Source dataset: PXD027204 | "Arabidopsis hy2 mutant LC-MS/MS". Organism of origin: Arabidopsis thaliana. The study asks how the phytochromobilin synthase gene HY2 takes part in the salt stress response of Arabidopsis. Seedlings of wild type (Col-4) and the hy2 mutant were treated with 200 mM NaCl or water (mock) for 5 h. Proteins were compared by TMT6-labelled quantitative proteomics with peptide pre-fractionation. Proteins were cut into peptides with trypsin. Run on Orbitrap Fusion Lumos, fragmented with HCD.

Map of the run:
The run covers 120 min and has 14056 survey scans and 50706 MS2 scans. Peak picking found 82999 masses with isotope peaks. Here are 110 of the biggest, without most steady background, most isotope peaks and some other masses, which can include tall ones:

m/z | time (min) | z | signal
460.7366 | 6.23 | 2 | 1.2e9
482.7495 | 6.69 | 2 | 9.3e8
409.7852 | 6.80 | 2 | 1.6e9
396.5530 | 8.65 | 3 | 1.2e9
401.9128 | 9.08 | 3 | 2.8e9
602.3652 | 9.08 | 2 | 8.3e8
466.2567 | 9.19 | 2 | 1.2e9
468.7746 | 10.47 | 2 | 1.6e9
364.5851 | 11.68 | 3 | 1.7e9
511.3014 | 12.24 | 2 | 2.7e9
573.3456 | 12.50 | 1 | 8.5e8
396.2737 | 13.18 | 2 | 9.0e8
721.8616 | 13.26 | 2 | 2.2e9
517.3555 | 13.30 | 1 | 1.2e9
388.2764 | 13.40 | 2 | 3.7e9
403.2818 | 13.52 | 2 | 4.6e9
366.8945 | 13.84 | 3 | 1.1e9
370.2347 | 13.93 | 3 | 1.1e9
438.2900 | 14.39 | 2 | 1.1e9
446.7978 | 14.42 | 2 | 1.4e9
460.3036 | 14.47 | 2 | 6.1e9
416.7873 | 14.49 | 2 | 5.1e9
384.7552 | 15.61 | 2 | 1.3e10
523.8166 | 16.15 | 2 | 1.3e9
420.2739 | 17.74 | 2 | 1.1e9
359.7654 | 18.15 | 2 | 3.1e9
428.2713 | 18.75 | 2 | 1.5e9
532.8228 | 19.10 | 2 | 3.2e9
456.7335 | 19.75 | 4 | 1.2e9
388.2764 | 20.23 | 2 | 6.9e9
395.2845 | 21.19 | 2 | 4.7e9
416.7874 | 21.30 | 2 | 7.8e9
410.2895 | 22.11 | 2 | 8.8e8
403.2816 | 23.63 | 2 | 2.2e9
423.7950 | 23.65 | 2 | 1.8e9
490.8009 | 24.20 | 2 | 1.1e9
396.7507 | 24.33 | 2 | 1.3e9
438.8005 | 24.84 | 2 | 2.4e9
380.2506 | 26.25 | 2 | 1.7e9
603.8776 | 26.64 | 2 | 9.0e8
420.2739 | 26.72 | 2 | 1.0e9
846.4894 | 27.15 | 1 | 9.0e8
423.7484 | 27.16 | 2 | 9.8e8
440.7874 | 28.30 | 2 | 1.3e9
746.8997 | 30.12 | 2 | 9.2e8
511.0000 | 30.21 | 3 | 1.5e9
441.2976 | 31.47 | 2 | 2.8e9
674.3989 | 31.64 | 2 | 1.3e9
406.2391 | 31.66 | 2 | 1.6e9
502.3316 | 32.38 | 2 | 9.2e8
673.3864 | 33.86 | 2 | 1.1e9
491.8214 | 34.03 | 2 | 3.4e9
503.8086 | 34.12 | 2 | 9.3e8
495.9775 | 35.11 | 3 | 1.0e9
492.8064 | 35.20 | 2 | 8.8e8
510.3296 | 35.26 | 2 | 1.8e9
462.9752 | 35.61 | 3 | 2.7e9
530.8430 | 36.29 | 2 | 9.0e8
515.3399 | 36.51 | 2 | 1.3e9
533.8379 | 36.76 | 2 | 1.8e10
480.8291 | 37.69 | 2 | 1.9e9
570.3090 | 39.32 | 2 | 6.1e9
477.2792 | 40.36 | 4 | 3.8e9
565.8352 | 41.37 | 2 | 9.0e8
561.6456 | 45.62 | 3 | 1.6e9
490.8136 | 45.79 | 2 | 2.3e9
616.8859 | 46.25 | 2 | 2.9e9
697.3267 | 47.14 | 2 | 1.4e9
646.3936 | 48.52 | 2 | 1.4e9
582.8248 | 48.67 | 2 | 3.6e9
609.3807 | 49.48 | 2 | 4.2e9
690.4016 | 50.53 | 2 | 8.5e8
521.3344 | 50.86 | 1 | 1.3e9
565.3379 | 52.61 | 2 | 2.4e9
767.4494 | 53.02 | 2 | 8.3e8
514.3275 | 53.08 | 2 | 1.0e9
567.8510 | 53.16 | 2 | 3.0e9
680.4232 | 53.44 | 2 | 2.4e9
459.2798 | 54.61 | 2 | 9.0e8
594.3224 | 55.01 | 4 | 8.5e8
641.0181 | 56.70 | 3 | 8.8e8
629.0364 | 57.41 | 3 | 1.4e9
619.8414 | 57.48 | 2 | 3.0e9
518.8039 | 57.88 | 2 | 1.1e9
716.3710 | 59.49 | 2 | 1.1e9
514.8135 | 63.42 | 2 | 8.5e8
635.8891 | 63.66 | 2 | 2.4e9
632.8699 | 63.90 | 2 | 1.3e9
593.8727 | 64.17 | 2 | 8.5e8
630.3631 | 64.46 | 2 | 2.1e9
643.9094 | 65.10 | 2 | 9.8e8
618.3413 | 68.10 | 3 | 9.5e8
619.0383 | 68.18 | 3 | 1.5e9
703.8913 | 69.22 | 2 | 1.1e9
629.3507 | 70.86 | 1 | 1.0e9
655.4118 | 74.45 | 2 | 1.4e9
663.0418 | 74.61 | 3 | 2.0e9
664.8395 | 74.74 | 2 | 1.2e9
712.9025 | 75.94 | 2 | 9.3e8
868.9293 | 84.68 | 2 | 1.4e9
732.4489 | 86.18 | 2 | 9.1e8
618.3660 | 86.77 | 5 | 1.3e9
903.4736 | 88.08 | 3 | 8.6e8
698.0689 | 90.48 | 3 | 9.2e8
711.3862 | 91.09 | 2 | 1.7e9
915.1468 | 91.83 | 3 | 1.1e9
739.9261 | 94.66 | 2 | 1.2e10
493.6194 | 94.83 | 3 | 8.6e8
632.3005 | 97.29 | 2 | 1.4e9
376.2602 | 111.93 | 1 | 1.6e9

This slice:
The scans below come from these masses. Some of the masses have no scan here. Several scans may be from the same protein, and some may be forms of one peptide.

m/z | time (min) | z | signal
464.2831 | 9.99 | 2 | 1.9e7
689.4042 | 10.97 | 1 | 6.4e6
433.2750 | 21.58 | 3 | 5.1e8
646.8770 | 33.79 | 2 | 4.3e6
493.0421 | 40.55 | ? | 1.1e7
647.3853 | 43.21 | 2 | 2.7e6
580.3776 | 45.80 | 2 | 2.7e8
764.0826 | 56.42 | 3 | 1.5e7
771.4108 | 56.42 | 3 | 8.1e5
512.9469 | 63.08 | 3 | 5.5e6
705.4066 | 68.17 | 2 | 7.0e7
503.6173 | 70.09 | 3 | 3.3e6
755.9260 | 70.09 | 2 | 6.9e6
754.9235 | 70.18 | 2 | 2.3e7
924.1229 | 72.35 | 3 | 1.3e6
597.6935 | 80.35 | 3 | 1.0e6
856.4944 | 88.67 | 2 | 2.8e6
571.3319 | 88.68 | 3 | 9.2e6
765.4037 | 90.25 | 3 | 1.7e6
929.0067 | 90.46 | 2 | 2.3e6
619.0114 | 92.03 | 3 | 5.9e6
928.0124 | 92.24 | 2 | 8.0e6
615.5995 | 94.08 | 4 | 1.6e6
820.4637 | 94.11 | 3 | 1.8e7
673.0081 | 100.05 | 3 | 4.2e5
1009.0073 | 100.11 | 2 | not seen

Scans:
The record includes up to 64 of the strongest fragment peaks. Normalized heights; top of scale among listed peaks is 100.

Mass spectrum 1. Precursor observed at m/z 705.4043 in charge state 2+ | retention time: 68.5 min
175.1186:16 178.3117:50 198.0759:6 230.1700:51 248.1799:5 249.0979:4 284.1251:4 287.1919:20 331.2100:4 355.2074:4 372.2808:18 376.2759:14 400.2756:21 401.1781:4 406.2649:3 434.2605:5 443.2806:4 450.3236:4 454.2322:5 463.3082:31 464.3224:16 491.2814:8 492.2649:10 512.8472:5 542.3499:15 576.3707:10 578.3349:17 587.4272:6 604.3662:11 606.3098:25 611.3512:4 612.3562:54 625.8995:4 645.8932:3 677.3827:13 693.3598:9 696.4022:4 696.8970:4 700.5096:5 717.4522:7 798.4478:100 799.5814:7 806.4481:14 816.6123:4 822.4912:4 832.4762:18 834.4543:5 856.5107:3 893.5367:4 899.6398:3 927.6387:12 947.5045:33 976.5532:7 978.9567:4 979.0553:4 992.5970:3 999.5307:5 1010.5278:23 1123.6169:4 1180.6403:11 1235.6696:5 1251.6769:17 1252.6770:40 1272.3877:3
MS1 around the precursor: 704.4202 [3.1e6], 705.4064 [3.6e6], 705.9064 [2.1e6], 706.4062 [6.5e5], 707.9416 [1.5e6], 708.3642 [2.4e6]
Peak labels: 230.1700 [intact tag]; 947.5045 [b7]; 463.3082 [y2]; 287.1919 [b1]; 832.4762 [b6]; 578.3349 [y3]; 376.2759 [y1]; 806.4481 [y5]; 604.3662 [b4]; 576.3707 [a4]; 693.3598 [y4]; 491.2814 [b3]; 717.4522 [b5]; 976.5532 [y7]; 434.2605 [b2]; 696.8970 [parent-NH3++]; 696.4022 [parent-H2O++]; 1123.6169 [y8]; 406.2649 [a2]
Potential peptides:
- (tmt)-GFGIIDDSK(tmt) | 0.99
Protein: peroxidase (AT9943_LOCUS9785, A0A7G2EJ28)

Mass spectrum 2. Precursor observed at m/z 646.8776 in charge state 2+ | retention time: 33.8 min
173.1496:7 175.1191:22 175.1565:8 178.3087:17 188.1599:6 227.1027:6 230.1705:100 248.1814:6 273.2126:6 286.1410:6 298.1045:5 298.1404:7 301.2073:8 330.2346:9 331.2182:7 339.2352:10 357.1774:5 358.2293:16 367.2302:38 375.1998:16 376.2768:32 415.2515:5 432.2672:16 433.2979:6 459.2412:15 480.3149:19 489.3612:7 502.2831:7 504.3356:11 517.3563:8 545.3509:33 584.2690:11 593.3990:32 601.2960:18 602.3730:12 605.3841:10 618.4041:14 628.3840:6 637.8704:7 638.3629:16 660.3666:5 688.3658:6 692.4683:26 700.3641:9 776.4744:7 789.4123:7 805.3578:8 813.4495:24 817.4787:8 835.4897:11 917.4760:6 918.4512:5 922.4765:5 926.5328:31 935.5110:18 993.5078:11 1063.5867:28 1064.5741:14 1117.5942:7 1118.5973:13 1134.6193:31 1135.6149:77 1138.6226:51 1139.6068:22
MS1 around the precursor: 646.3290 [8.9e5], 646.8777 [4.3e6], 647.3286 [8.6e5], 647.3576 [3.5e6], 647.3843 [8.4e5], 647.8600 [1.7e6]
Peak labels: 230.1705 [intact tag]; 376.2768 [y1]; 935.5110 [y6]; 638.3629 [parent-NH3++]; 358.2293 [b1]; 504.3356 [y2]; 605.3841 [y3]; 330.2346 [a1]; 637.8704 [parent-H2O++]; 502.2831 [b3]; 789.4123 [b5]; 688.3658 [b4]; 917.4760 [b6]; 415.2515 [b2]; 660.3666 [a4]
Potential peptides:
- (tmt)-QGSWTQK(tmt) | 0.90
Protein: Ferric reduction oxidase 4 (FRO4, Q8W110) (or a close relative)

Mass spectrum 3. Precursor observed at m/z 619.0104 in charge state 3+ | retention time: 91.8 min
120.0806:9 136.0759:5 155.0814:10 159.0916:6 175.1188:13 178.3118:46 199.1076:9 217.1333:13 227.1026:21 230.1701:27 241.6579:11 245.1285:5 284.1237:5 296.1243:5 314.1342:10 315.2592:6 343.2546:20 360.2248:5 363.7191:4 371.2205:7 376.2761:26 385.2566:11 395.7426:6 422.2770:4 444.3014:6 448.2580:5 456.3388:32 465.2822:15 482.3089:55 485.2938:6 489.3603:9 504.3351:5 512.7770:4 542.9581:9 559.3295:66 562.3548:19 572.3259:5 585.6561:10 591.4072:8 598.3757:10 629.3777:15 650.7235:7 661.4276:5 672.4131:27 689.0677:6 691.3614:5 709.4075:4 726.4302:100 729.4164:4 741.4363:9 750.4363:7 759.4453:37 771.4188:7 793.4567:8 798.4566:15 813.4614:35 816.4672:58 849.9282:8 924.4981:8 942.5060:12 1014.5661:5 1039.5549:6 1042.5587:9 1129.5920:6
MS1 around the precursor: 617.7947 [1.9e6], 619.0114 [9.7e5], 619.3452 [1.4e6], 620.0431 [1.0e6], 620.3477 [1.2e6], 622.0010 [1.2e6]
Peak labels: 726.4302 [y6]; 559.3295 [b3]; 816.4672 [b6]; 482.3089 [y4]; 759.4453 [b5]; 813.4614 [y7]; 230.1701 [intact tag]; 672.4131 [b4]; 227.1026 [internal-PE]; 343.2546 [b1]; 798.4566 [b6-H2O]; 465.2822 [y4-NH3]; 629.3777 [y5]; 217.1333 [internal-PF-CO]; 175.1188 [y1]; 942.5060 [y8]; 385.2566 [y3]; 241.6579 [y4++]; 314.1342 [internal-PES]; 155.0814 [internal-GP]; 199.1076 [internal-PE-CO]; 741.4363 [b5-H2O]; 120.0806 [immonium F]; 1042.5587 [b8]; 924.4981 [y8-H2O]; 315.2592 [a1]; 1039.5549 [y9]; 1129.5920 [b9]; 444.3014 [b2]; 296.1243 [internal-PES-H2O]; 245.1285 [internal-PF]; 1014.5661 [a8]; 284.1237 [internal-GPE]; 709.4075 [y6-NH3]; 363.7191 [y6++]
Potential peptides:
- (tmt)-ITDLSGPESPFPPLR | 0.99
Protein: Probable leucine-rich repeat receptor-like serine/threonine-protein kinase At3g14840 (LRR-RLK, C0LGN2)

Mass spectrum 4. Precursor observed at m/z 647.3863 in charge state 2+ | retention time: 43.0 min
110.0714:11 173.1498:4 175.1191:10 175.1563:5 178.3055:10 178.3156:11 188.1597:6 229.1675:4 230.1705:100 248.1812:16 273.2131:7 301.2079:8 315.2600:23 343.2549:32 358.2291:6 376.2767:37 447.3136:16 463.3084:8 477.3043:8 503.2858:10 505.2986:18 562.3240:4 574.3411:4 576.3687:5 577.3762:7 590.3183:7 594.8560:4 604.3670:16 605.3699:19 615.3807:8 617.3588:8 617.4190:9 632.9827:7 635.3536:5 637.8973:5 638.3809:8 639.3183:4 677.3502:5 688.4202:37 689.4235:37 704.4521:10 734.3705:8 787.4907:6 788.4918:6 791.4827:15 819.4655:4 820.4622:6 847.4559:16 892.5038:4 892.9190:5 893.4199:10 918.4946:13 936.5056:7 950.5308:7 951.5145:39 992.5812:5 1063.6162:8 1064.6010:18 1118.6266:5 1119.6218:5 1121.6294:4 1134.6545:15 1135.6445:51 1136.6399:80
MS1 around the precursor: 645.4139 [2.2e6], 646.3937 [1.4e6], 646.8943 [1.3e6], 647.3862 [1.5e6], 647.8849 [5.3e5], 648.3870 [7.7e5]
Peak labels: 230.1705 [intact tag]; 951.5145 [y7]; 376.2767 [y1]; 343.2549 [b1]; 315.2600 [a1]; 847.4559 [b6]; 447.3136 [y2]; 791.4827 [y6]; 918.4946 [b7]; 503.2858 [b2]; 704.4521 [y5]; 617.4190 [y4]; 638.3809 [parent-H2O++]; 734.3705 [b5]; 590.3183 [b3]; 677.3502 [b4]; 562.3240 [a3]; 819.4655 [a6]
Potential peptides:
- (tmt)-IC(cam)SSGLAK(tmt) | 0.99
Protein: Ferric reduction oxidase 4 (FRO4, Q8W110) (or a close relative)
Probable co-eluting peptide: (tmt)-AGFVPQSK(tmt) (2+, m/z 646.39): 358.2291 [b2]; 463.3084 [y2]; 505.2986 [b3]; 604.3670 [b4]; 688.4202 [y4]; 787.4907 [y5]

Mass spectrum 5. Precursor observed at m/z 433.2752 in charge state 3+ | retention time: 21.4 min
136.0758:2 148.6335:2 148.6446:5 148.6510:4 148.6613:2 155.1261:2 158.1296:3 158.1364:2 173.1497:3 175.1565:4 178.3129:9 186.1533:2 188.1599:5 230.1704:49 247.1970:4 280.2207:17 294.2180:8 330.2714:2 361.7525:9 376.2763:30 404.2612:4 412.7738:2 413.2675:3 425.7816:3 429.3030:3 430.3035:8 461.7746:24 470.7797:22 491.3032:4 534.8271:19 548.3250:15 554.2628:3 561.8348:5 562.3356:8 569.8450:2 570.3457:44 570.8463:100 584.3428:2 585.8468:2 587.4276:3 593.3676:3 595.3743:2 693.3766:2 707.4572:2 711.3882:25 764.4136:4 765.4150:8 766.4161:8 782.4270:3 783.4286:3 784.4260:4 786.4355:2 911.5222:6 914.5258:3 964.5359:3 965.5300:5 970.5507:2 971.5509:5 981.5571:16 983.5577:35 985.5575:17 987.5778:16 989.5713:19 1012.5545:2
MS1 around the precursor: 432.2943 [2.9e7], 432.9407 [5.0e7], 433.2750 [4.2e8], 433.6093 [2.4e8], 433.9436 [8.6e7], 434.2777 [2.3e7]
Peak labels: none made
Potential peptides: no peptide assigned

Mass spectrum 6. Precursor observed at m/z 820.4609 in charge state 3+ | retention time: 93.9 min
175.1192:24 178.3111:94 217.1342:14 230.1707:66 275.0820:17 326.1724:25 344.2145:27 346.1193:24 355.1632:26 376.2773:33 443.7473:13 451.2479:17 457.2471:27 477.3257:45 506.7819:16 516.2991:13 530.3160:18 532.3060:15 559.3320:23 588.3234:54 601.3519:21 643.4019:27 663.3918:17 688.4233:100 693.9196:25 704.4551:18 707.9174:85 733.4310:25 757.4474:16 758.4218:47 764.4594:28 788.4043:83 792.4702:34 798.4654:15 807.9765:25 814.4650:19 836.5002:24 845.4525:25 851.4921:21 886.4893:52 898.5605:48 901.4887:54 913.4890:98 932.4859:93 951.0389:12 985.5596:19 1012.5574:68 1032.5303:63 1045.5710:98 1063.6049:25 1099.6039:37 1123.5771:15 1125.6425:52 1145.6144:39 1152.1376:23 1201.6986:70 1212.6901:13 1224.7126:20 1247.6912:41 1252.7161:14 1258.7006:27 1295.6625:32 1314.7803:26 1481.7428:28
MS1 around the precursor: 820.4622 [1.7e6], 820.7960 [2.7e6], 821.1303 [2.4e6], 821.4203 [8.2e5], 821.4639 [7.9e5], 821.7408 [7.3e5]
Peak labels: 230.1707 [intact tag]; 886.4893 [b6]; 477.3257 [y2]; 1247.6912 [y9]; 1099.6039 [b8]; 376.2773 [y1]; 344.2145 [y4-NH3++]; 643.4019 [b4]; 1063.6049 [y7]; 985.5596 [b7]; 814.4650 [parent-H2O+++]; 530.3160 [b3]; 704.4551 [y4]; 757.4474 [b5]; 532.3060 [y7++]; 1212.6901 [b9]
Potential peptides:
- (tmt)-VSNINEVNLPSPFDNITK(tmt) | 0.99
Protein: peroxidase (AT9943_LOCUS9785, A0A7G2EJ28)

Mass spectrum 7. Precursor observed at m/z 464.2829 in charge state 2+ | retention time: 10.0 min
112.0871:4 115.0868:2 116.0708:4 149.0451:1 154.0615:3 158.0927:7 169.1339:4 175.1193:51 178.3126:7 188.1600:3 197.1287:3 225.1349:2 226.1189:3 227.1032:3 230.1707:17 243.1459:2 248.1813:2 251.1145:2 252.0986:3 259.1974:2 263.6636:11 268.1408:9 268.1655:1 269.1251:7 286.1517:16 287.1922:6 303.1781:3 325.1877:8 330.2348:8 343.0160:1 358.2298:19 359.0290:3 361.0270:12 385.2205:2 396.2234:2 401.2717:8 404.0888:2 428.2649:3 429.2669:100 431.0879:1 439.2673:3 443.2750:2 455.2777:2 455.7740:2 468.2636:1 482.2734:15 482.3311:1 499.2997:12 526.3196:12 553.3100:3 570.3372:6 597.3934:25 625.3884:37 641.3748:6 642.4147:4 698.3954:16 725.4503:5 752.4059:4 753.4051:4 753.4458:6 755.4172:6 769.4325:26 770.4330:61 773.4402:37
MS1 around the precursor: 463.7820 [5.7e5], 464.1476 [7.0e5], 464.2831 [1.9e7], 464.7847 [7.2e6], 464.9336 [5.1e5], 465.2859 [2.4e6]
Peak labels: 429.2669 [b3]; 175.1193 [y1]; 625.3884 [b5]; 597.3934 [a5]; 358.2298 [b2]; 230.1707 [intact tag]; 286.1517 [y2-NH3]; 482.2734 [y4-NH3]; 526.3196 [b4]; 499.2997 [y4]; 330.2348 [a2]; 325.1877 [internal-PVQ]; 401.2717 [a3]; 158.0927 [y1-NH3]; 287.1922 [b1]; 753.4458 [b6]; 570.3372 [y5]; 641.3748 [y6]; 725.4503 [a6]; 169.1339 [internal-PV-CO]; 112.0871 [immonium R-NH3]; 553.3100 [y5-NH3]; 197.1287 [internal-PV]; 303.1781 [y2]; 455.7740 [parent-NH3++]; 259.1974 [a1]; 455.2777 [parent-H2O++]; 396.2234 [internal-APVQ]; 385.2205 [y3-NH3]; 268.1655 [internal-APV]
Potential peptides:
- (tmt)-GAAPVQR | 0.99
Protein: Methionyl-tRNA formyltransferase, mitochondrial (AT9943_LOCUS4780, A0A7G2E588)

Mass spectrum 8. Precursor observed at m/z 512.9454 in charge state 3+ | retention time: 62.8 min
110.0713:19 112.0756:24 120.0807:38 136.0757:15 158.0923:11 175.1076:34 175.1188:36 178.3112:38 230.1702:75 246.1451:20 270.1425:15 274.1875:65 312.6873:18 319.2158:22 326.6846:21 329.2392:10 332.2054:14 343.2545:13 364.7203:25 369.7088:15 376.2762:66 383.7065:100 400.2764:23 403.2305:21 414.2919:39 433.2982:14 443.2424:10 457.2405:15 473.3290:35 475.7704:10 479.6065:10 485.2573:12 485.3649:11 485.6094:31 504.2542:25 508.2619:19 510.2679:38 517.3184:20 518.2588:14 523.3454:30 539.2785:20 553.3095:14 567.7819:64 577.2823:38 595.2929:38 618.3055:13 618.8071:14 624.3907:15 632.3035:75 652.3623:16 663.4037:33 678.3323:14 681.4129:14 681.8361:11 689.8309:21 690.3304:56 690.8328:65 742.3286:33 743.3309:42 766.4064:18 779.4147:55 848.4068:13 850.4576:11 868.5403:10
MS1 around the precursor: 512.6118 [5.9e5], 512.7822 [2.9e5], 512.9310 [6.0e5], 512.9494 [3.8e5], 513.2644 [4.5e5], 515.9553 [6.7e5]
Peak labels: none made
Potential peptides: unknown

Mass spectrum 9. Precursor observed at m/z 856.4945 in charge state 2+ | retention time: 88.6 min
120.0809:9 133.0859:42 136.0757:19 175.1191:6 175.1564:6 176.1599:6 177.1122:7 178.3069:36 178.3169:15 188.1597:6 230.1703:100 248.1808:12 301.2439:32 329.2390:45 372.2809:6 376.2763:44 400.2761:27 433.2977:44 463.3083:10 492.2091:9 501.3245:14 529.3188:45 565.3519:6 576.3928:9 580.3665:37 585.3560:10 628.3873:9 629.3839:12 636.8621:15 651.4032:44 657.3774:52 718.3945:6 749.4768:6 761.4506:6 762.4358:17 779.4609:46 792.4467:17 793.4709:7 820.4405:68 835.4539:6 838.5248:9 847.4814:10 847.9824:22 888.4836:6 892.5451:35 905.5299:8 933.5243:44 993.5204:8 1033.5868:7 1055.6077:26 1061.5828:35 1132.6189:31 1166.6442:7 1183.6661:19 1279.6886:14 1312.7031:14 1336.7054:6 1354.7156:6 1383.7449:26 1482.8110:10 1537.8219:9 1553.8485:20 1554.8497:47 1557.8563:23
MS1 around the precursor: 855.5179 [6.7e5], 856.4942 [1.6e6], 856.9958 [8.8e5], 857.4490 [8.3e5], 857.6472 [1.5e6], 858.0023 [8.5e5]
Peak labels: 230.1703 [intact tag]; 820.4405 [b5]; 657.3774 [b4]; 779.4609 [y5]; 329.2390 [b1]; 529.3188 [b3]; 376.2763 [y1]; 933.5243 [b6]; 433.2977 [y2]; 651.4032 [y4]; 580.3665 [y3]; 1061.5828 [b7]; 892.5451 [y6]; 301.2439 [a1]; 1132.6189 [b8]; 400.2761 [b2]; 1055.6077 [y7]; 1383.7449 [y10]; 847.9824 [parent-NH3++]; 136.0757 [immonium Y]; 1183.6661 [y8]; 762.4358 [y5-NH3]; 792.4467 [a5]; 1312.7031 [y9]; 501.3245 [a3]; 1279.6886 [b9]; 629.3839 [a4]; 847.4814 [parent-H2O++]; 120.0809 [immonium F]; 492.2091 [internal-AEQY]; 905.5299 [a6]; 1033.5868 [a7]; 1166.6442 [y8-NH3]; 1336.7054 [b10]; 372.2809 [a2]
Potential peptides:
- (tmt)-VAEQYIQAFGK(tmt) | 0.99
Protein: hypothetical protein (AT9943_LOCUS22123, A0A5S9YDZ2)

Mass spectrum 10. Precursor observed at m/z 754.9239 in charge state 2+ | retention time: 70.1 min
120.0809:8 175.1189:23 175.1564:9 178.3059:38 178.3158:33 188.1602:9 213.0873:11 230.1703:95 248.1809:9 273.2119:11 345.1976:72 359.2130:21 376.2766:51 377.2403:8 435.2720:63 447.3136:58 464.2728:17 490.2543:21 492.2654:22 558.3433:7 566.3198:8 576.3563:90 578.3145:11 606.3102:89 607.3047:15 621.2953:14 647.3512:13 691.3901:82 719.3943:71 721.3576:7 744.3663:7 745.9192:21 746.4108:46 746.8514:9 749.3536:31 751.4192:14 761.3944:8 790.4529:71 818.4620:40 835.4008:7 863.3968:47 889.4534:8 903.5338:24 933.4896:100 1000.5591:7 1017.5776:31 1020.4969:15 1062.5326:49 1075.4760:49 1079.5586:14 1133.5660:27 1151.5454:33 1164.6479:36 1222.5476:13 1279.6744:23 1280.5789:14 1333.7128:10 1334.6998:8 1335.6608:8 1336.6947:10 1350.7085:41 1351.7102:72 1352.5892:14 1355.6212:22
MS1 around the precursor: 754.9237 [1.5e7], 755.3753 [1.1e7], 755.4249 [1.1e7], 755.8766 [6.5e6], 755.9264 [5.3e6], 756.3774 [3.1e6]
Peak labels: 933.4896 [b6]; 230.1703 [intact tag]; 576.3563 [y3]; 606.3102 [b3]; 691.3901 [y4]; 345.1976 [b1]; 790.4529 [y5]; 719.3943 [b4]; 447.3136 [y2]; 376.2766 [y1]; 1062.5326 [b7]; 746.4108 [parent-NH3++]; 818.4620 [b5]; 1164.6479 [y8]; 1017.5776 [y7]; 1133.5660 [b8]; 903.5338 [y6]; 492.2654 [b2]; 745.9192 [parent-H2O++]; 464.2728 [a2]; 578.3145 [a3]; 120.0809 [immonium F]; 558.3433 [y3-H2O]; 1000.5591 [y7-NH3]
Potential peptides:
- (tmt)-DFNIVDEAK(tmt) | 0.99
Protein: Probable leucine-rich repeat receptor-like serine/threonine-protein kinase At3g14840 (LRR-RLK, C0LGN2)
Probable co-eluting peptide: (tmt)-EMMQNPDFLR (2+, m/z 755.37): 175.1189 [y1]; 435.2720 [y3]; 490.2543 [b2]; 621.2953 [b3]; 647.3512 [y5]; 749.3536 [b4]; 761.3944 [y6]; 863.3968 [b5]; 889.4534 [y7]; 1020.4969 [y8]; 1075.4760 [b7]; 1222.5476 [b8]

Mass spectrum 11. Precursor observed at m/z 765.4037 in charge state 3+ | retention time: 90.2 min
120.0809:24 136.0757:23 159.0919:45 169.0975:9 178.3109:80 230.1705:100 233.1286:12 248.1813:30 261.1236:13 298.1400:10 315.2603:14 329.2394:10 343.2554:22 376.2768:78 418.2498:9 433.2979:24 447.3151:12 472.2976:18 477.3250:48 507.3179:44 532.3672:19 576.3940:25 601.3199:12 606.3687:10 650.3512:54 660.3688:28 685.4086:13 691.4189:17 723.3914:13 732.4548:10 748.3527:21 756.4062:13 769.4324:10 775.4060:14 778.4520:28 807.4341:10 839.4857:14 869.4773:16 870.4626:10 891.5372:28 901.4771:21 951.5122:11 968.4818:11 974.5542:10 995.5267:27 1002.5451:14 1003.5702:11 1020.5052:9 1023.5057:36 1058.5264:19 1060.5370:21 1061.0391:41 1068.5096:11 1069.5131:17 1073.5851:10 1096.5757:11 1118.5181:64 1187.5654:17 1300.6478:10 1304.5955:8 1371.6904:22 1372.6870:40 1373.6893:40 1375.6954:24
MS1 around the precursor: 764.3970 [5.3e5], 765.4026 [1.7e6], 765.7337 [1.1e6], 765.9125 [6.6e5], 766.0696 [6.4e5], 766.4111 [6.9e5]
Peak labels: 230.1705 [intact tag]; 376.2768 [y1]; 1118.5181 [b8]; 477.3250 [y2]; 159.0919 [immonium W]; 778.4520 [y5]; 891.5372 [y6]; 576.3940 [y3]; 691.4189 [y4]; 775.4060 [b5]; 418.2498 [b2]; 1304.5955 [b9]
Potential peptides:
- (tmt)-TSLEDNNDWVLSDVTK(tmt) | 0.99
Protein: hypothetical protein (At3g47890, A0A7G2ER24)

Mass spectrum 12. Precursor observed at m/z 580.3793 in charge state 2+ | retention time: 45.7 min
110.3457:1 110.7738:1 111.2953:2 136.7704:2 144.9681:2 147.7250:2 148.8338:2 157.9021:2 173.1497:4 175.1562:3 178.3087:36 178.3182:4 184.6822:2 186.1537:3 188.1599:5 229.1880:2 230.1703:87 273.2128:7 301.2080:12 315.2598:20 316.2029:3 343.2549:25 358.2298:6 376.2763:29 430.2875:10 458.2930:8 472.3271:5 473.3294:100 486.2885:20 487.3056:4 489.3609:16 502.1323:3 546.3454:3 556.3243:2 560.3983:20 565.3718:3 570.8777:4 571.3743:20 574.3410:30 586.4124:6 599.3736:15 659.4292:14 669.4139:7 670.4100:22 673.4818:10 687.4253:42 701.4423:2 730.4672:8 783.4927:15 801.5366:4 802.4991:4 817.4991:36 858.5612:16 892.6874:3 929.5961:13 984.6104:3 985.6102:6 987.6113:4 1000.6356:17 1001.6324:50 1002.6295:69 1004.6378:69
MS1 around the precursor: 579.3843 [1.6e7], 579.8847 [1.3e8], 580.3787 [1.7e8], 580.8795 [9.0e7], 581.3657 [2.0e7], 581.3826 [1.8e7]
Peak labels: 473.3294 [y2]; 230.1703 [intact tag]; 687.4253 [b5]; 817.4991 [y6]; 574.3410 [b4]; 376.2763 [y1]; 343.2549 [b1]; 315.2598 [a1]; 571.3743 [parent-H2O++]; 659.4292 [a5]; 430.2875 [b2]; 730.4672 [y5]; 669.4139 [b5-H2O]; 586.4124 [y3]; 487.3056 [b3]; 546.3454 [a4]; 556.3243 [b4-H2O]
Potential peptides:
- (tmt)-LSGSLPK(tmt) | 0.45
- (tmt)-ISGSIPK(tmt) | 0.45
Protein: Probable leucine-rich repeat receptor-like serine/threonine-protein kinase At3g14840 (LRR-RLK, C0LGN2) (or a close relative)
Probable co-eluting peptide: (tmt)-AGQLALK(tmt) (2+, m/z 579.89): 358.2298 [b2]; 486.2885 [b3]; 489.3609 [y2]; 560.3983 [y3]; 599.3736 [b4]; 670.4100 [b5]; 673.4818 [y4]; 783.4927 [b6]; 801.5366 [y5]; 858.5612 [y6]

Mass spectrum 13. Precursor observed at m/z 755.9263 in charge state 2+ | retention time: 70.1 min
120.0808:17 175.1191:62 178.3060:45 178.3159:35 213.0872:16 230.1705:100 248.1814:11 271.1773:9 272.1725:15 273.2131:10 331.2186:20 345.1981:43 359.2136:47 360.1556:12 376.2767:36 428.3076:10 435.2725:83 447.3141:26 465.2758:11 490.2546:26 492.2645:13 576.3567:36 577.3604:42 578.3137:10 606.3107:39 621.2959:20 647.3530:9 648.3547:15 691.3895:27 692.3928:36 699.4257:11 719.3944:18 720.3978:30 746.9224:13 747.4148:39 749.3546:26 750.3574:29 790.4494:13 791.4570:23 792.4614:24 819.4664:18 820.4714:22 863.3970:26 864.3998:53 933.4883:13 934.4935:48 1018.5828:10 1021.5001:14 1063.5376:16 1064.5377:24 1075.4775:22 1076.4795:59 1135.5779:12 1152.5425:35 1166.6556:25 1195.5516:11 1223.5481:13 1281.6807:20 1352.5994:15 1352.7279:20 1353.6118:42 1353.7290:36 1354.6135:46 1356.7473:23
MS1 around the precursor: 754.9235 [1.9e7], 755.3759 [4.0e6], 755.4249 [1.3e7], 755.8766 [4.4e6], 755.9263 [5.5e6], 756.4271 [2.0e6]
Peak labels: 230.1705 [intact tag]; 934.4935 [b6 isotope]; 345.1981 [b1]; 577.3604 [y3 isotope]; 606.3107 [b3]; 692.3928 [y4 isotope]; 376.2767 [y1]; 576.3567 [y3]; 720.3978 [b4 isotope]; 691.3895 [y4]; 447.3141 [y2]; 792.4614 [y5 2nd isotope]; 791.4570 [y5 isotope]; 719.3944 [b4]; 120.0808 [immonium F]; 790.4494 [y5]; 933.4883 [b6]; 492.2645 [b2]; 578.3137 [a3]
Potential peptides:
- (tmt)-DFNIVDEAK(tmt) selected as M+2 | 0.99
Protein: Probable leucine-rich repeat receptor-like serine/threonine-protein kinase At3g14840 (LRR-RLK, C0LGN2)

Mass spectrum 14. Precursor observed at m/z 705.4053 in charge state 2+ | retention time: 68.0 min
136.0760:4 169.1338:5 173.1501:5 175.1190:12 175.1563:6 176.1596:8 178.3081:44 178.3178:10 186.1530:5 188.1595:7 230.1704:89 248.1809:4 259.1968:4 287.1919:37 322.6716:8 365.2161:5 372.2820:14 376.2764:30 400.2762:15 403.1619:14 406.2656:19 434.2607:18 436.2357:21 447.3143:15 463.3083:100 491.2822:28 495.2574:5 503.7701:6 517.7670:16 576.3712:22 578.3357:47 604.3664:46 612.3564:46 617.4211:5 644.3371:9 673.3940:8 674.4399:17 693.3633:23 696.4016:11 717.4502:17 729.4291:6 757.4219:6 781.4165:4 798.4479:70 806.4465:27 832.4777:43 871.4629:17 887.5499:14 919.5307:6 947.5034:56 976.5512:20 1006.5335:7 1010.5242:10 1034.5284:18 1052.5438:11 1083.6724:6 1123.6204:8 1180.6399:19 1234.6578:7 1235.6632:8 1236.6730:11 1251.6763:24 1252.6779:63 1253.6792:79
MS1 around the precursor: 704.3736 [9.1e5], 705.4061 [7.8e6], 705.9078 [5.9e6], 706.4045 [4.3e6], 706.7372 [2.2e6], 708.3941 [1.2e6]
The same precursor as scan 1. Shared peaks include that scan's b7, y1, y2, y3, y4, y5, y7 and y8.
Peak labels: 463.3083 [y2]; 230.1704 [intact tag]; 947.5034 [b7]; 578.3357 [y3]; 604.3664 [b4]; 832.4777 [b6]; 287.1919 [b1]; 376.2764 [y1]; 491.2822 [b3]; 806.4465 [y5]; 693.3633 [y4]; 576.3712 [a4]; 976.5512 [y7]; 406.2656 [a2]; 1034.5284 [b8]; 434.2607 [b2]; 717.4502 [b5]; 696.4016 [parent-H2O++]; 1123.6204 [y8]; 919.5307 [y6]; 259.1968 [a1]
Potential peptides:
- (tmt)-GFGIIDDSK(tmt) | 0.99
Protein: peroxidase (AT9943_LOCUS9785, A0A7G2EJ28)
Probable co-eluting peptide: (tmt)-HYGGINYPVGGVGGIAK(tmt) (3+, m/z 706.40): 447.3143 [y2]; 617.4211 [y4]; 644.3371 [b4]; 674.4399 [y5]; 757.4219 [b5]; 871.4629 [b6]; 887.5499 [y8]; 1083.6724 [y10]

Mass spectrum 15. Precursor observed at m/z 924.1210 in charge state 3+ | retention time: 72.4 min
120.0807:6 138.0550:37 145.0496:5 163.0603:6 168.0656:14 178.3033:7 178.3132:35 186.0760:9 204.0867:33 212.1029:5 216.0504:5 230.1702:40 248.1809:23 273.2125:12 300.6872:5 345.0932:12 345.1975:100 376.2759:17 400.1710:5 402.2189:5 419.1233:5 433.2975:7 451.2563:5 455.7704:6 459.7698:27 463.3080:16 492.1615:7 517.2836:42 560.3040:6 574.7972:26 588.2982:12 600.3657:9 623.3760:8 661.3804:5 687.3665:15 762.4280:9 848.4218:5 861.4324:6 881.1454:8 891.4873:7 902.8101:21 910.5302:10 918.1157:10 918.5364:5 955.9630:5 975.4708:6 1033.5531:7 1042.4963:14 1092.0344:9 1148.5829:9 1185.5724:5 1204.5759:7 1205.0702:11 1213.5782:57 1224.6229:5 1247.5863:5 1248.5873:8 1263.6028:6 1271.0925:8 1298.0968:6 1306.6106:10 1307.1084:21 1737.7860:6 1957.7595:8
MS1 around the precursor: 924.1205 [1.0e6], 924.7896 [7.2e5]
Peak labels: 345.1975 [b1]; 1213.5782 [y20++]; 517.2836 [y7++]; 230.1702 [intact tag]; 459.7698 [y6++]; 574.7972 [y8++]; 376.2759 [y1]; 687.3665 [b4]; 1042.4963 [y17++]; 588.2982 [b3]; 1205.0702 [y20-NH3++]; 918.1157 [parent-H2O+++]; 1148.5829 [y8]; 1092.0344 [y18++]; 762.4280 [y5]; 433.2975 [y2]; 1033.5531 [y7]; 1204.5759 [y20-H2O++]; 1737.7860 [b14]; 861.4324 [b6]; 120.0807 [immonium F]; 1263.6028 [y9]; 560.3040 [a3]; 975.4708 [b7]; 918.5364 [y6]; 661.3804 [y4]; 451.2563 [y6-NH3++]; 1247.5863 [b10]; 402.2189 [b2]
Potential peptides:
- (tmt)-N(deam)GWVSSNTGNFLDDDRTNNGK(tmt) | 0.99
Protein: Probable leucine-rich repeat receptor-like serine/threonine-protein kinase At3g14840 (LRR-RLK, C0LGN2)

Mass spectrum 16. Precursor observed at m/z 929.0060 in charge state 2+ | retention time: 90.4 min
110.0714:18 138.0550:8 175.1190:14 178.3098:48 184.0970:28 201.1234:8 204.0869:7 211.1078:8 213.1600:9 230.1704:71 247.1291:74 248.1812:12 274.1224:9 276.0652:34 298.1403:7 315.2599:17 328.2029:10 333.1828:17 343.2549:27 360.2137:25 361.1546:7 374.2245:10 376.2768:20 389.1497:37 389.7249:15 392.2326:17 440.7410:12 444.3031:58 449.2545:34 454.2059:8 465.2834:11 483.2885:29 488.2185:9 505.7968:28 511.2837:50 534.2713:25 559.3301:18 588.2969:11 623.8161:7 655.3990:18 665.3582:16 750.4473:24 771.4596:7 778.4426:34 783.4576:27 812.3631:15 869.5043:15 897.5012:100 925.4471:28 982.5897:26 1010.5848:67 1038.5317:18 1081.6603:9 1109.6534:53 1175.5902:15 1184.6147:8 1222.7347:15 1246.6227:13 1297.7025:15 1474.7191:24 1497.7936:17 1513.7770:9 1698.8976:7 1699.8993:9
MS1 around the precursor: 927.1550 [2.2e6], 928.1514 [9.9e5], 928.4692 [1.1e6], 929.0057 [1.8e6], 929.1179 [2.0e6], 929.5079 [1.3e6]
Peak labels: none made
Potential peptides: no reliable match

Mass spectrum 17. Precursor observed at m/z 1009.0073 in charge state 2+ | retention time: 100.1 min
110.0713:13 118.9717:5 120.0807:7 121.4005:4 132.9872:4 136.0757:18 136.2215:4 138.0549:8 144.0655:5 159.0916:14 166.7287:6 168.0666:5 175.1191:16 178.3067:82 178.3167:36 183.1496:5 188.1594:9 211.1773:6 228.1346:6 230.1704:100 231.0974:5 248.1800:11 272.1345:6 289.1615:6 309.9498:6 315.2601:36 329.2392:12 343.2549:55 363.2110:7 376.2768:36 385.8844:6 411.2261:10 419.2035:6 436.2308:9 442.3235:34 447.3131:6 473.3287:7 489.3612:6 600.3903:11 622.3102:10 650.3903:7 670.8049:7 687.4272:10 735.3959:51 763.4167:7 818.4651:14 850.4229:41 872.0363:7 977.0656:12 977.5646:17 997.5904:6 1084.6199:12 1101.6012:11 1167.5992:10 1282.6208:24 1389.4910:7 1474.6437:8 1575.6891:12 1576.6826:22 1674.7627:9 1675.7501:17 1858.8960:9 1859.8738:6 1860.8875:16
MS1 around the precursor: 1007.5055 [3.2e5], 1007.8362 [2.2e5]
Peak labels: 230.1704 [intact tag]; 343.2549 [b1]; 735.3959 [y6]; 850.4229 [y7]; 315.2601 [a1]; 442.3235 [b2]; 1282.6208 [b10]; 136.0757 [immonium Y]; 175.1191 [y1]; 818.4651 [b6]; 159.0916 [immonium W]; 1575.6891 [y14]; 600.3903 [b4]; 1167.5992 [b9]; 622.3102 [y5]; 687.4272 [b5]; 1674.7627 [y15]; 436.2308 [y4]; 1474.6437 [y13]; 120.0807 [immonium F]; 289.1615 [y3]; 419.2035 [y4-NH3]; 272.1345 [y3-NH3]
Potential peptides:
- (tmt)-LVTGSMAYDDIWFGGR | 0.99
Protein: Amidase family protein (At5g07360, F4K6N3)

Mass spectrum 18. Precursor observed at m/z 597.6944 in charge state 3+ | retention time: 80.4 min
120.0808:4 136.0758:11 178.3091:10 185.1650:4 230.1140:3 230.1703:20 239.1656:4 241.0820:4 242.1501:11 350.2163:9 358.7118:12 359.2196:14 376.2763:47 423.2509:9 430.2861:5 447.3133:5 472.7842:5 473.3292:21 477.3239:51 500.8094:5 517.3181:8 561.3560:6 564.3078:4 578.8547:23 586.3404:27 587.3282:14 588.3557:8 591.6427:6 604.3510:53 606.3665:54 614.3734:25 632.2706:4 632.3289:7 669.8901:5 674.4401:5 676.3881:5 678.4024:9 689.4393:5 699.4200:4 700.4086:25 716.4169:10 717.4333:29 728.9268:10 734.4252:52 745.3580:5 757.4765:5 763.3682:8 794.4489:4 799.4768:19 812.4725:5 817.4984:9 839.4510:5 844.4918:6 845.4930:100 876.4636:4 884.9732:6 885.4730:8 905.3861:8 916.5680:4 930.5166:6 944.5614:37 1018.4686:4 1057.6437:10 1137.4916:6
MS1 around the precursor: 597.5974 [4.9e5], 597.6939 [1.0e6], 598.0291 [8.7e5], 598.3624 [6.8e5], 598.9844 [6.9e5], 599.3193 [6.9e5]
Peak labels: 845.4930 [b6]; 606.3665 [y3]; 604.3510 [b4]; 734.4252 [y4]; 477.3239 [y2]; 376.2763 [y1]; 944.5614 [b7]; 717.4333 [b5]; 586.3404 [b4-H2O]; 230.1703 [intact tag]; 358.7118 [y4-H2O++]; 242.1501 [internal-LQ]; 716.4169 [y4-H2O]; 1057.6437 [b8]; 728.9268 [y11-H2O++]; 817.4984 [a6]; 588.3557 [y3-H2O]; 517.3181 [b3]; 689.4393 [a5]; 430.2861 [b2]; 916.5680 [a7]; 699.4200 [b5-H2O]; 239.1656 [y2++]
Potential peptides:
- (tmt)-SLSSLQVLQETK(tmt) | 0.99
Protein: WPP domain-interacting protein 3 (WIP3, Q94AV5)
Probable co-eluting peptide: (tmt)-DIELVMTQAGVSRPNAVK(tmt) (4+, m/z 597.35): 587.3282 [b3]; 700.4086 [b4]; 757.4765 [y5]; 799.4768 [b5]; 930.5166 [b6]

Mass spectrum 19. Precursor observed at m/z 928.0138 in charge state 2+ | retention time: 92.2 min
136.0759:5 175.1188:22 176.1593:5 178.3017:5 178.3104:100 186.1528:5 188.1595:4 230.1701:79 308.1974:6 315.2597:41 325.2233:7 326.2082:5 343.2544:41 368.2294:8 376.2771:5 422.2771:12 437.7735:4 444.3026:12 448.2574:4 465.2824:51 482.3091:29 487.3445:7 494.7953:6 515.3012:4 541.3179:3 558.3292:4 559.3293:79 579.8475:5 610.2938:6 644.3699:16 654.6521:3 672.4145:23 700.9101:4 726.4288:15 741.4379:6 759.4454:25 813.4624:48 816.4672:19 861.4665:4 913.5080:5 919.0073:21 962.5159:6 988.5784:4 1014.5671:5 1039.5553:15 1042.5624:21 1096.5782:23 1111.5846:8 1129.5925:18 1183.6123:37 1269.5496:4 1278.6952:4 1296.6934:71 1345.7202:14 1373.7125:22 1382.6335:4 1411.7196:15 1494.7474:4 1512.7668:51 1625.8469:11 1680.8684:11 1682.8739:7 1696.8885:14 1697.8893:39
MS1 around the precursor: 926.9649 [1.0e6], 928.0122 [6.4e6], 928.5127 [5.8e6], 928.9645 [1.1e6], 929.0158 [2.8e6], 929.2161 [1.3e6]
The same neutral mass as scan 3, at another charge and at about the same time. The peaks in common include that scan's b6, b8, b9, y1, y4, y6, y7 and y9.
Peak labels: 559.3293 [b3]; 230.1701 [intact tag]; 1296.6934 [y12]; 1512.7668 [y14]; 465.2824 [y4-NH3]; 813.4624 [y7]; 315.2597 [a1]; 343.2544 [b1]; 1183.6123 [y11]; 482.3091 [y4]; 759.4454 [b5]; 672.4145 [b4]; 1096.5782 [y10]; 175.1188 [y1]; 1373.7125 [b11]; 919.0073 [parent-H2O++]; 1042.5624 [b8]; 816.4672 [b6]; 1129.5925 [b9]; 1039.5553 [y9]; 1411.7196 [y13]; 726.4288 [y6]; 1345.7202 [a11]; 444.3026 [b2]; 1111.5846 [b9-H2O]; 368.2294 [y3-NH3]; 741.4379 [b5-H2O]; 308.1974 [internal-PPL]; 1014.5671 [a8]; 1278.6952 [y12-H2O]; 1494.7474 [y14-H2O]; 541.3179 [b3-H2O]
Potential peptides:
- (tmt)-ITDLSGPESPFPPLR | 0.99
Protein: Probable leucine-rich repeat receptor-like serine/threonine-protein kinase At3g14840 (LRR-RLK, C0LGN2)

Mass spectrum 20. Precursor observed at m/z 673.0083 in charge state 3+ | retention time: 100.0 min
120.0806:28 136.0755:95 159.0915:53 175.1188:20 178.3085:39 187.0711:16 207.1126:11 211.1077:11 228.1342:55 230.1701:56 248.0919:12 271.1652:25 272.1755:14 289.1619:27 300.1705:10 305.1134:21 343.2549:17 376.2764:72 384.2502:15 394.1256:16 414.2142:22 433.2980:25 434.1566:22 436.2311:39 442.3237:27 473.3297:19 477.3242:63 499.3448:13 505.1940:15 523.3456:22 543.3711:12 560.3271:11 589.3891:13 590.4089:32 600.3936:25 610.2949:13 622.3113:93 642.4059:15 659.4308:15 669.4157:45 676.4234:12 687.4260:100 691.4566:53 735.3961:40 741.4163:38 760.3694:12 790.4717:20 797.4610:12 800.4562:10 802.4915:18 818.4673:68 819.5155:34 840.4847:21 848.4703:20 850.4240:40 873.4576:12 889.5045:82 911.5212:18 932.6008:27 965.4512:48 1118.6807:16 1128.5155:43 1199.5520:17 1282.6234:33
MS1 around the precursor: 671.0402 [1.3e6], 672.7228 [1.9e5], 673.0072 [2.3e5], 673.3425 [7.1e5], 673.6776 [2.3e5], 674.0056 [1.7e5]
The same neutral mass as scan 17, at another charge and at about the same time. Recurring here: that scan's b6, b10, y1, y3, y4, y5, y6 and y7.
Peak labels: 687.4260 [b5]; 136.0755 [immonium Y]; 622.3113 [y5]; 889.5045 [b7]; 818.4673 [b6]; 230.1701 [intact tag]; 159.0915 [immonium W]; 965.4512 [y8]; 669.4157 [b5-H2O]; 1128.5155 [y9]; 735.3961 [y6]; 850.4240 [y7]; 436.2311 [y4]; 1282.6234 [b10]; 120.0806 [immonium F]; 289.1619 [y3]; 442.3237 [b2]; 600.3936 [b4]; 790.4717 [a6]; 175.1188 [y1]; 343.2549 [b1]; 1199.5520 [y10]; 394.1256 [internal-YDD]; 659.4308 [a5]; 272.1755 [internal-IW-CO]; 543.3711 [b3]; 300.1705 [internal-IW]; 800.4562 [b6-H2O]
Potential peptides:
- (tmt)-LVTGSMAYDDIWFGGR | 0.99
Protein: Amidase family protein (At5g07360, F4K6N3)

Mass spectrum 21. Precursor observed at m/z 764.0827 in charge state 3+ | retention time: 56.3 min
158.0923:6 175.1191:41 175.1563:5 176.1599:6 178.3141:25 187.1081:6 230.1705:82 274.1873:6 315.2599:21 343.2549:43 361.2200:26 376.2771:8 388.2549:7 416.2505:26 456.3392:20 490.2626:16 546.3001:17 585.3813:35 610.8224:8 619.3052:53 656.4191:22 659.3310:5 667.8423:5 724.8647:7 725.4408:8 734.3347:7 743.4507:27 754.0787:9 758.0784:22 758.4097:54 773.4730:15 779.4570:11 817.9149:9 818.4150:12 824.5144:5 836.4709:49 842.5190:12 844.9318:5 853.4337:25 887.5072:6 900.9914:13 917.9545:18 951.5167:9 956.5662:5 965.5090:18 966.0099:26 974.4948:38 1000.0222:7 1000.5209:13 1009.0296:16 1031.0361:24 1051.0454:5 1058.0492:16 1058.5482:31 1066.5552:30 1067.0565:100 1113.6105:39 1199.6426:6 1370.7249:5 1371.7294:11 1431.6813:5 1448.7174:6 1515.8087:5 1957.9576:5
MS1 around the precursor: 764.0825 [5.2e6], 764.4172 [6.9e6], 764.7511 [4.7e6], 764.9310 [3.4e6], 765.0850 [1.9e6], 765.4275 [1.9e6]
Peak labels: 230.1705 [intact tag]; 758.4097 [parent-NH3+++]; 619.3052 [y5]; 836.4709 [b11++]; 343.2549 [b1]; 175.1191 [y1]; 974.4948 [y15++]; 585.3813 [b3]; 743.4507 [b5]; 361.2200 [y3]; 966.0099 [b13++ isotope]; 853.4337 [y13++]; 758.0784 [parent-H2O+++]; 656.4191 [b4]; 315.2599 [a1]; 456.3392 [b2]; 965.5090 [b13++]; 917.9545 [y14++]; 546.3001 [y7++]; 1009.0296 [b14++]; 490.2626 [y4]; 900.9914 [b12++]; 1000.5209 [b14-NH3++]; 842.5190 [b6]; 818.4150 [y12++ isotope]; 817.9149 [y12++]; 725.4408 [b5-H2O]; 610.8224 [y8++]; 734.3347 [y6]; 1000.0222 [b14-H2O++]; 724.8647 [y10++]; 274.1873 [y2]; 187.1081 [internal-SV]; 158.0923 [y1-NH3]; 1448.7174 [y10]; 1199.6426 [b9]; 659.3310 [y9-NH3++]; 667.8423 [y9++]; 824.5144 [b6-H2O]; 956.5662 [b7]; 1431.6813 [y10-NH3]
Potential peptides:
- (tmt)-LLEASVNNEK(tmt)DEESVR | 0.99
Protein: Probable leucine-rich repeat receptor-like serine/threonine-protein kinase At3g14840 (LRR-RLK, C0LGN2)

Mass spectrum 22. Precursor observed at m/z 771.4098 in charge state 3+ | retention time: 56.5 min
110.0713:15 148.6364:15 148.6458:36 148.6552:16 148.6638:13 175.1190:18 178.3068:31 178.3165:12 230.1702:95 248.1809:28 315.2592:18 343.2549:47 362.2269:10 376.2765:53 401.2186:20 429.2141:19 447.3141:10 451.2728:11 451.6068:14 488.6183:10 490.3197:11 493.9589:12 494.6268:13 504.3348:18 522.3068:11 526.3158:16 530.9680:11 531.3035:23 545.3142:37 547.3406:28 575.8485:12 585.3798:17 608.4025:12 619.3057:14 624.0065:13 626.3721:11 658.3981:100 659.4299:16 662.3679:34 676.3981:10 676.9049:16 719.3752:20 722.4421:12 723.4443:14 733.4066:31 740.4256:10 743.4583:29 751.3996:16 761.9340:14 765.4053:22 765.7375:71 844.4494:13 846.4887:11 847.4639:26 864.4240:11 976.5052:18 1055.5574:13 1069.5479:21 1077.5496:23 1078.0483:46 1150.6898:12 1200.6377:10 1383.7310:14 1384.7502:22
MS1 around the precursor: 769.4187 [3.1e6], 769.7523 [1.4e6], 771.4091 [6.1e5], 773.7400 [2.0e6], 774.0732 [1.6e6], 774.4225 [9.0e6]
Peak labels: 230.1702 [intact tag]; 765.7375 [parent-NH3+++]; 343.2549 [b1]; 743.4583 [b5]; 847.4639 [b11++]; 765.4053 [parent-H2O+++]; 1069.5479 [b15++]; 976.5052 [b13++]; 175.1190 [y1]; 315.2592 [a1]; 585.3798 [b3]; 619.3057 [y5]; 864.4240 [y13++]
Potential peptides:
- (tmt)-LLEASVNNEK(tmt)DEESVR, carrying a sodium ion in place of a proton (+21.982 Da) at an undetermined site | 0.40
- anything else | 0.60
Protein: Probable leucine-rich repeat receptor-like serine/threonine-protein kinase At3g14840 (LRR-RLK, C0LGN2), if the peptide is right

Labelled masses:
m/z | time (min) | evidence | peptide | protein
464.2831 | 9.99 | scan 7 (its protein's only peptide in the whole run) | (tmt)-GAAPVQR | Methionyl-tRNA formyltransferase, mitochondrial (A0A7G2E588) (rests on one peptide)
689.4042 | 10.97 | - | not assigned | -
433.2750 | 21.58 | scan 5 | not assigned | -
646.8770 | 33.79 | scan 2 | (tmt)-QGSWTQK(tmt) | FRO4 (or a close relative)
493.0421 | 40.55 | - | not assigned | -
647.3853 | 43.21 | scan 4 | (tmt)-IC(cam)SSGLAK(tmt) | FRO4 (or a close relative)
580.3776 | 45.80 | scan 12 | (tmt)-LSGSLPK(tmt) (I or L uncertain) | LRR-RLK (or a close relative)
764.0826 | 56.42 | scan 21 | (tmt)-LLEASVNNEK(tmt)DEESVR | LRR-RLK
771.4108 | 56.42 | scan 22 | (tmt)-LLEASVNNEK(tmt)DEESVR with a sodium ion in place of a proton (+21.982 Da) (unlocalised) (only a guess) | LRR-RLK, if the peptide is right
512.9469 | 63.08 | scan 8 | not assigned | -
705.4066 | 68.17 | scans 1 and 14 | (tmt)-GFGIIDDSK(tmt) | peroxidase (A0A7G2EJ28)
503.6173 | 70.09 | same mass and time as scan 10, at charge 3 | (tmt)-DFNIVDEAK(tmt) | LRR-RLK
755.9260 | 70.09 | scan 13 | (tmt)-DFNIVDEAK(tmt) selected as M+2 | LRR-RLK
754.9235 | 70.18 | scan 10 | (tmt)-DFNIVDEAK(tmt) | LRR-RLK
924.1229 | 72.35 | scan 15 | (tmt)-N(deam)GWVSSNTGNFLDDDRTNNGK(tmt) | LRR-RLK
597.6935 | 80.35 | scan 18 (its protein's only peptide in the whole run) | (tmt)-SLSSLQVLQETK(tmt) | WIP3 (rests on one peptide)
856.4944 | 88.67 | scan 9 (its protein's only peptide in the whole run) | (tmt)-VAEQYIQAFGK(tmt) | hypothetical protein (A0A5S9YDZ2) (rests on one peptide)
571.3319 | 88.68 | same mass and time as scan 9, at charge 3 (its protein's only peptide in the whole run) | (tmt)-VAEQYIQAFGK(tmt) | hypothetical protein (A0A5S9YDZ2) (rests on one peptide)
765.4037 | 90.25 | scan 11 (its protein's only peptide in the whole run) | (tmt)-TSLEDNNDWVLSDVTK(tmt) | hypothetical protein (A0A7G2ER24) (rests on one peptide)
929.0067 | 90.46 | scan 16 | not assigned | -
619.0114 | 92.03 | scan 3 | (tmt)-ITDLSGPESPFPPLR | LRR-RLK
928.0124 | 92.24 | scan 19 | (tmt)-ITDLSGPESPFPPLR | LRR-RLK
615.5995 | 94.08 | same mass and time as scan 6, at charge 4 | (tmt)-VSNINEVNLPSPFDNITK(tmt) | peroxidase (A0A7G2EJ28)
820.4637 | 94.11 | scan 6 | (tmt)-VSNINEVNLPSPFDNITK(tmt) | peroxidase (A0A7G2EJ28)
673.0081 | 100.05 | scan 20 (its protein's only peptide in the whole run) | (tmt)-LVTGSMAYDDIWFGGR | Amidase family protein (F4K6N3) (rests on one peptide)
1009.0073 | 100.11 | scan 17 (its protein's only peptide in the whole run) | (tmt)-LVTGSMAYDDIWFGGR | Amidase family protein (F4K6N3) (rests on one peptide)

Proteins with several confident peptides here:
- Scans 1, 6 and 14: 2 peptides of peroxidase (AT9943_LOCUS9785, A0A7G2EJ28). These scans cover residues 432-440 and 484-501 of its 655 residues.
- Scans 2 and 4: 2 peptides of Ferric reduction oxidase 4 (FRO4, Q8W110). These scans cover residues 376-382 and 681-688 of its 699 residues. Each could also come from a close relative.
- Scans 3, 10, 12, 13, 15, 19 and 21: 5 peptides of Probable leucine-rich repeat receptor-like serine/threonine-protein kinase At3g14840 (LRR-RLK, C0LGN2). These scans cover residues 146-152, 261-275, 436-456, 536-544 and 954-969 of its 1020 residues. 1 of the peptides could also come from a close relative. Scan 22 may belong here too.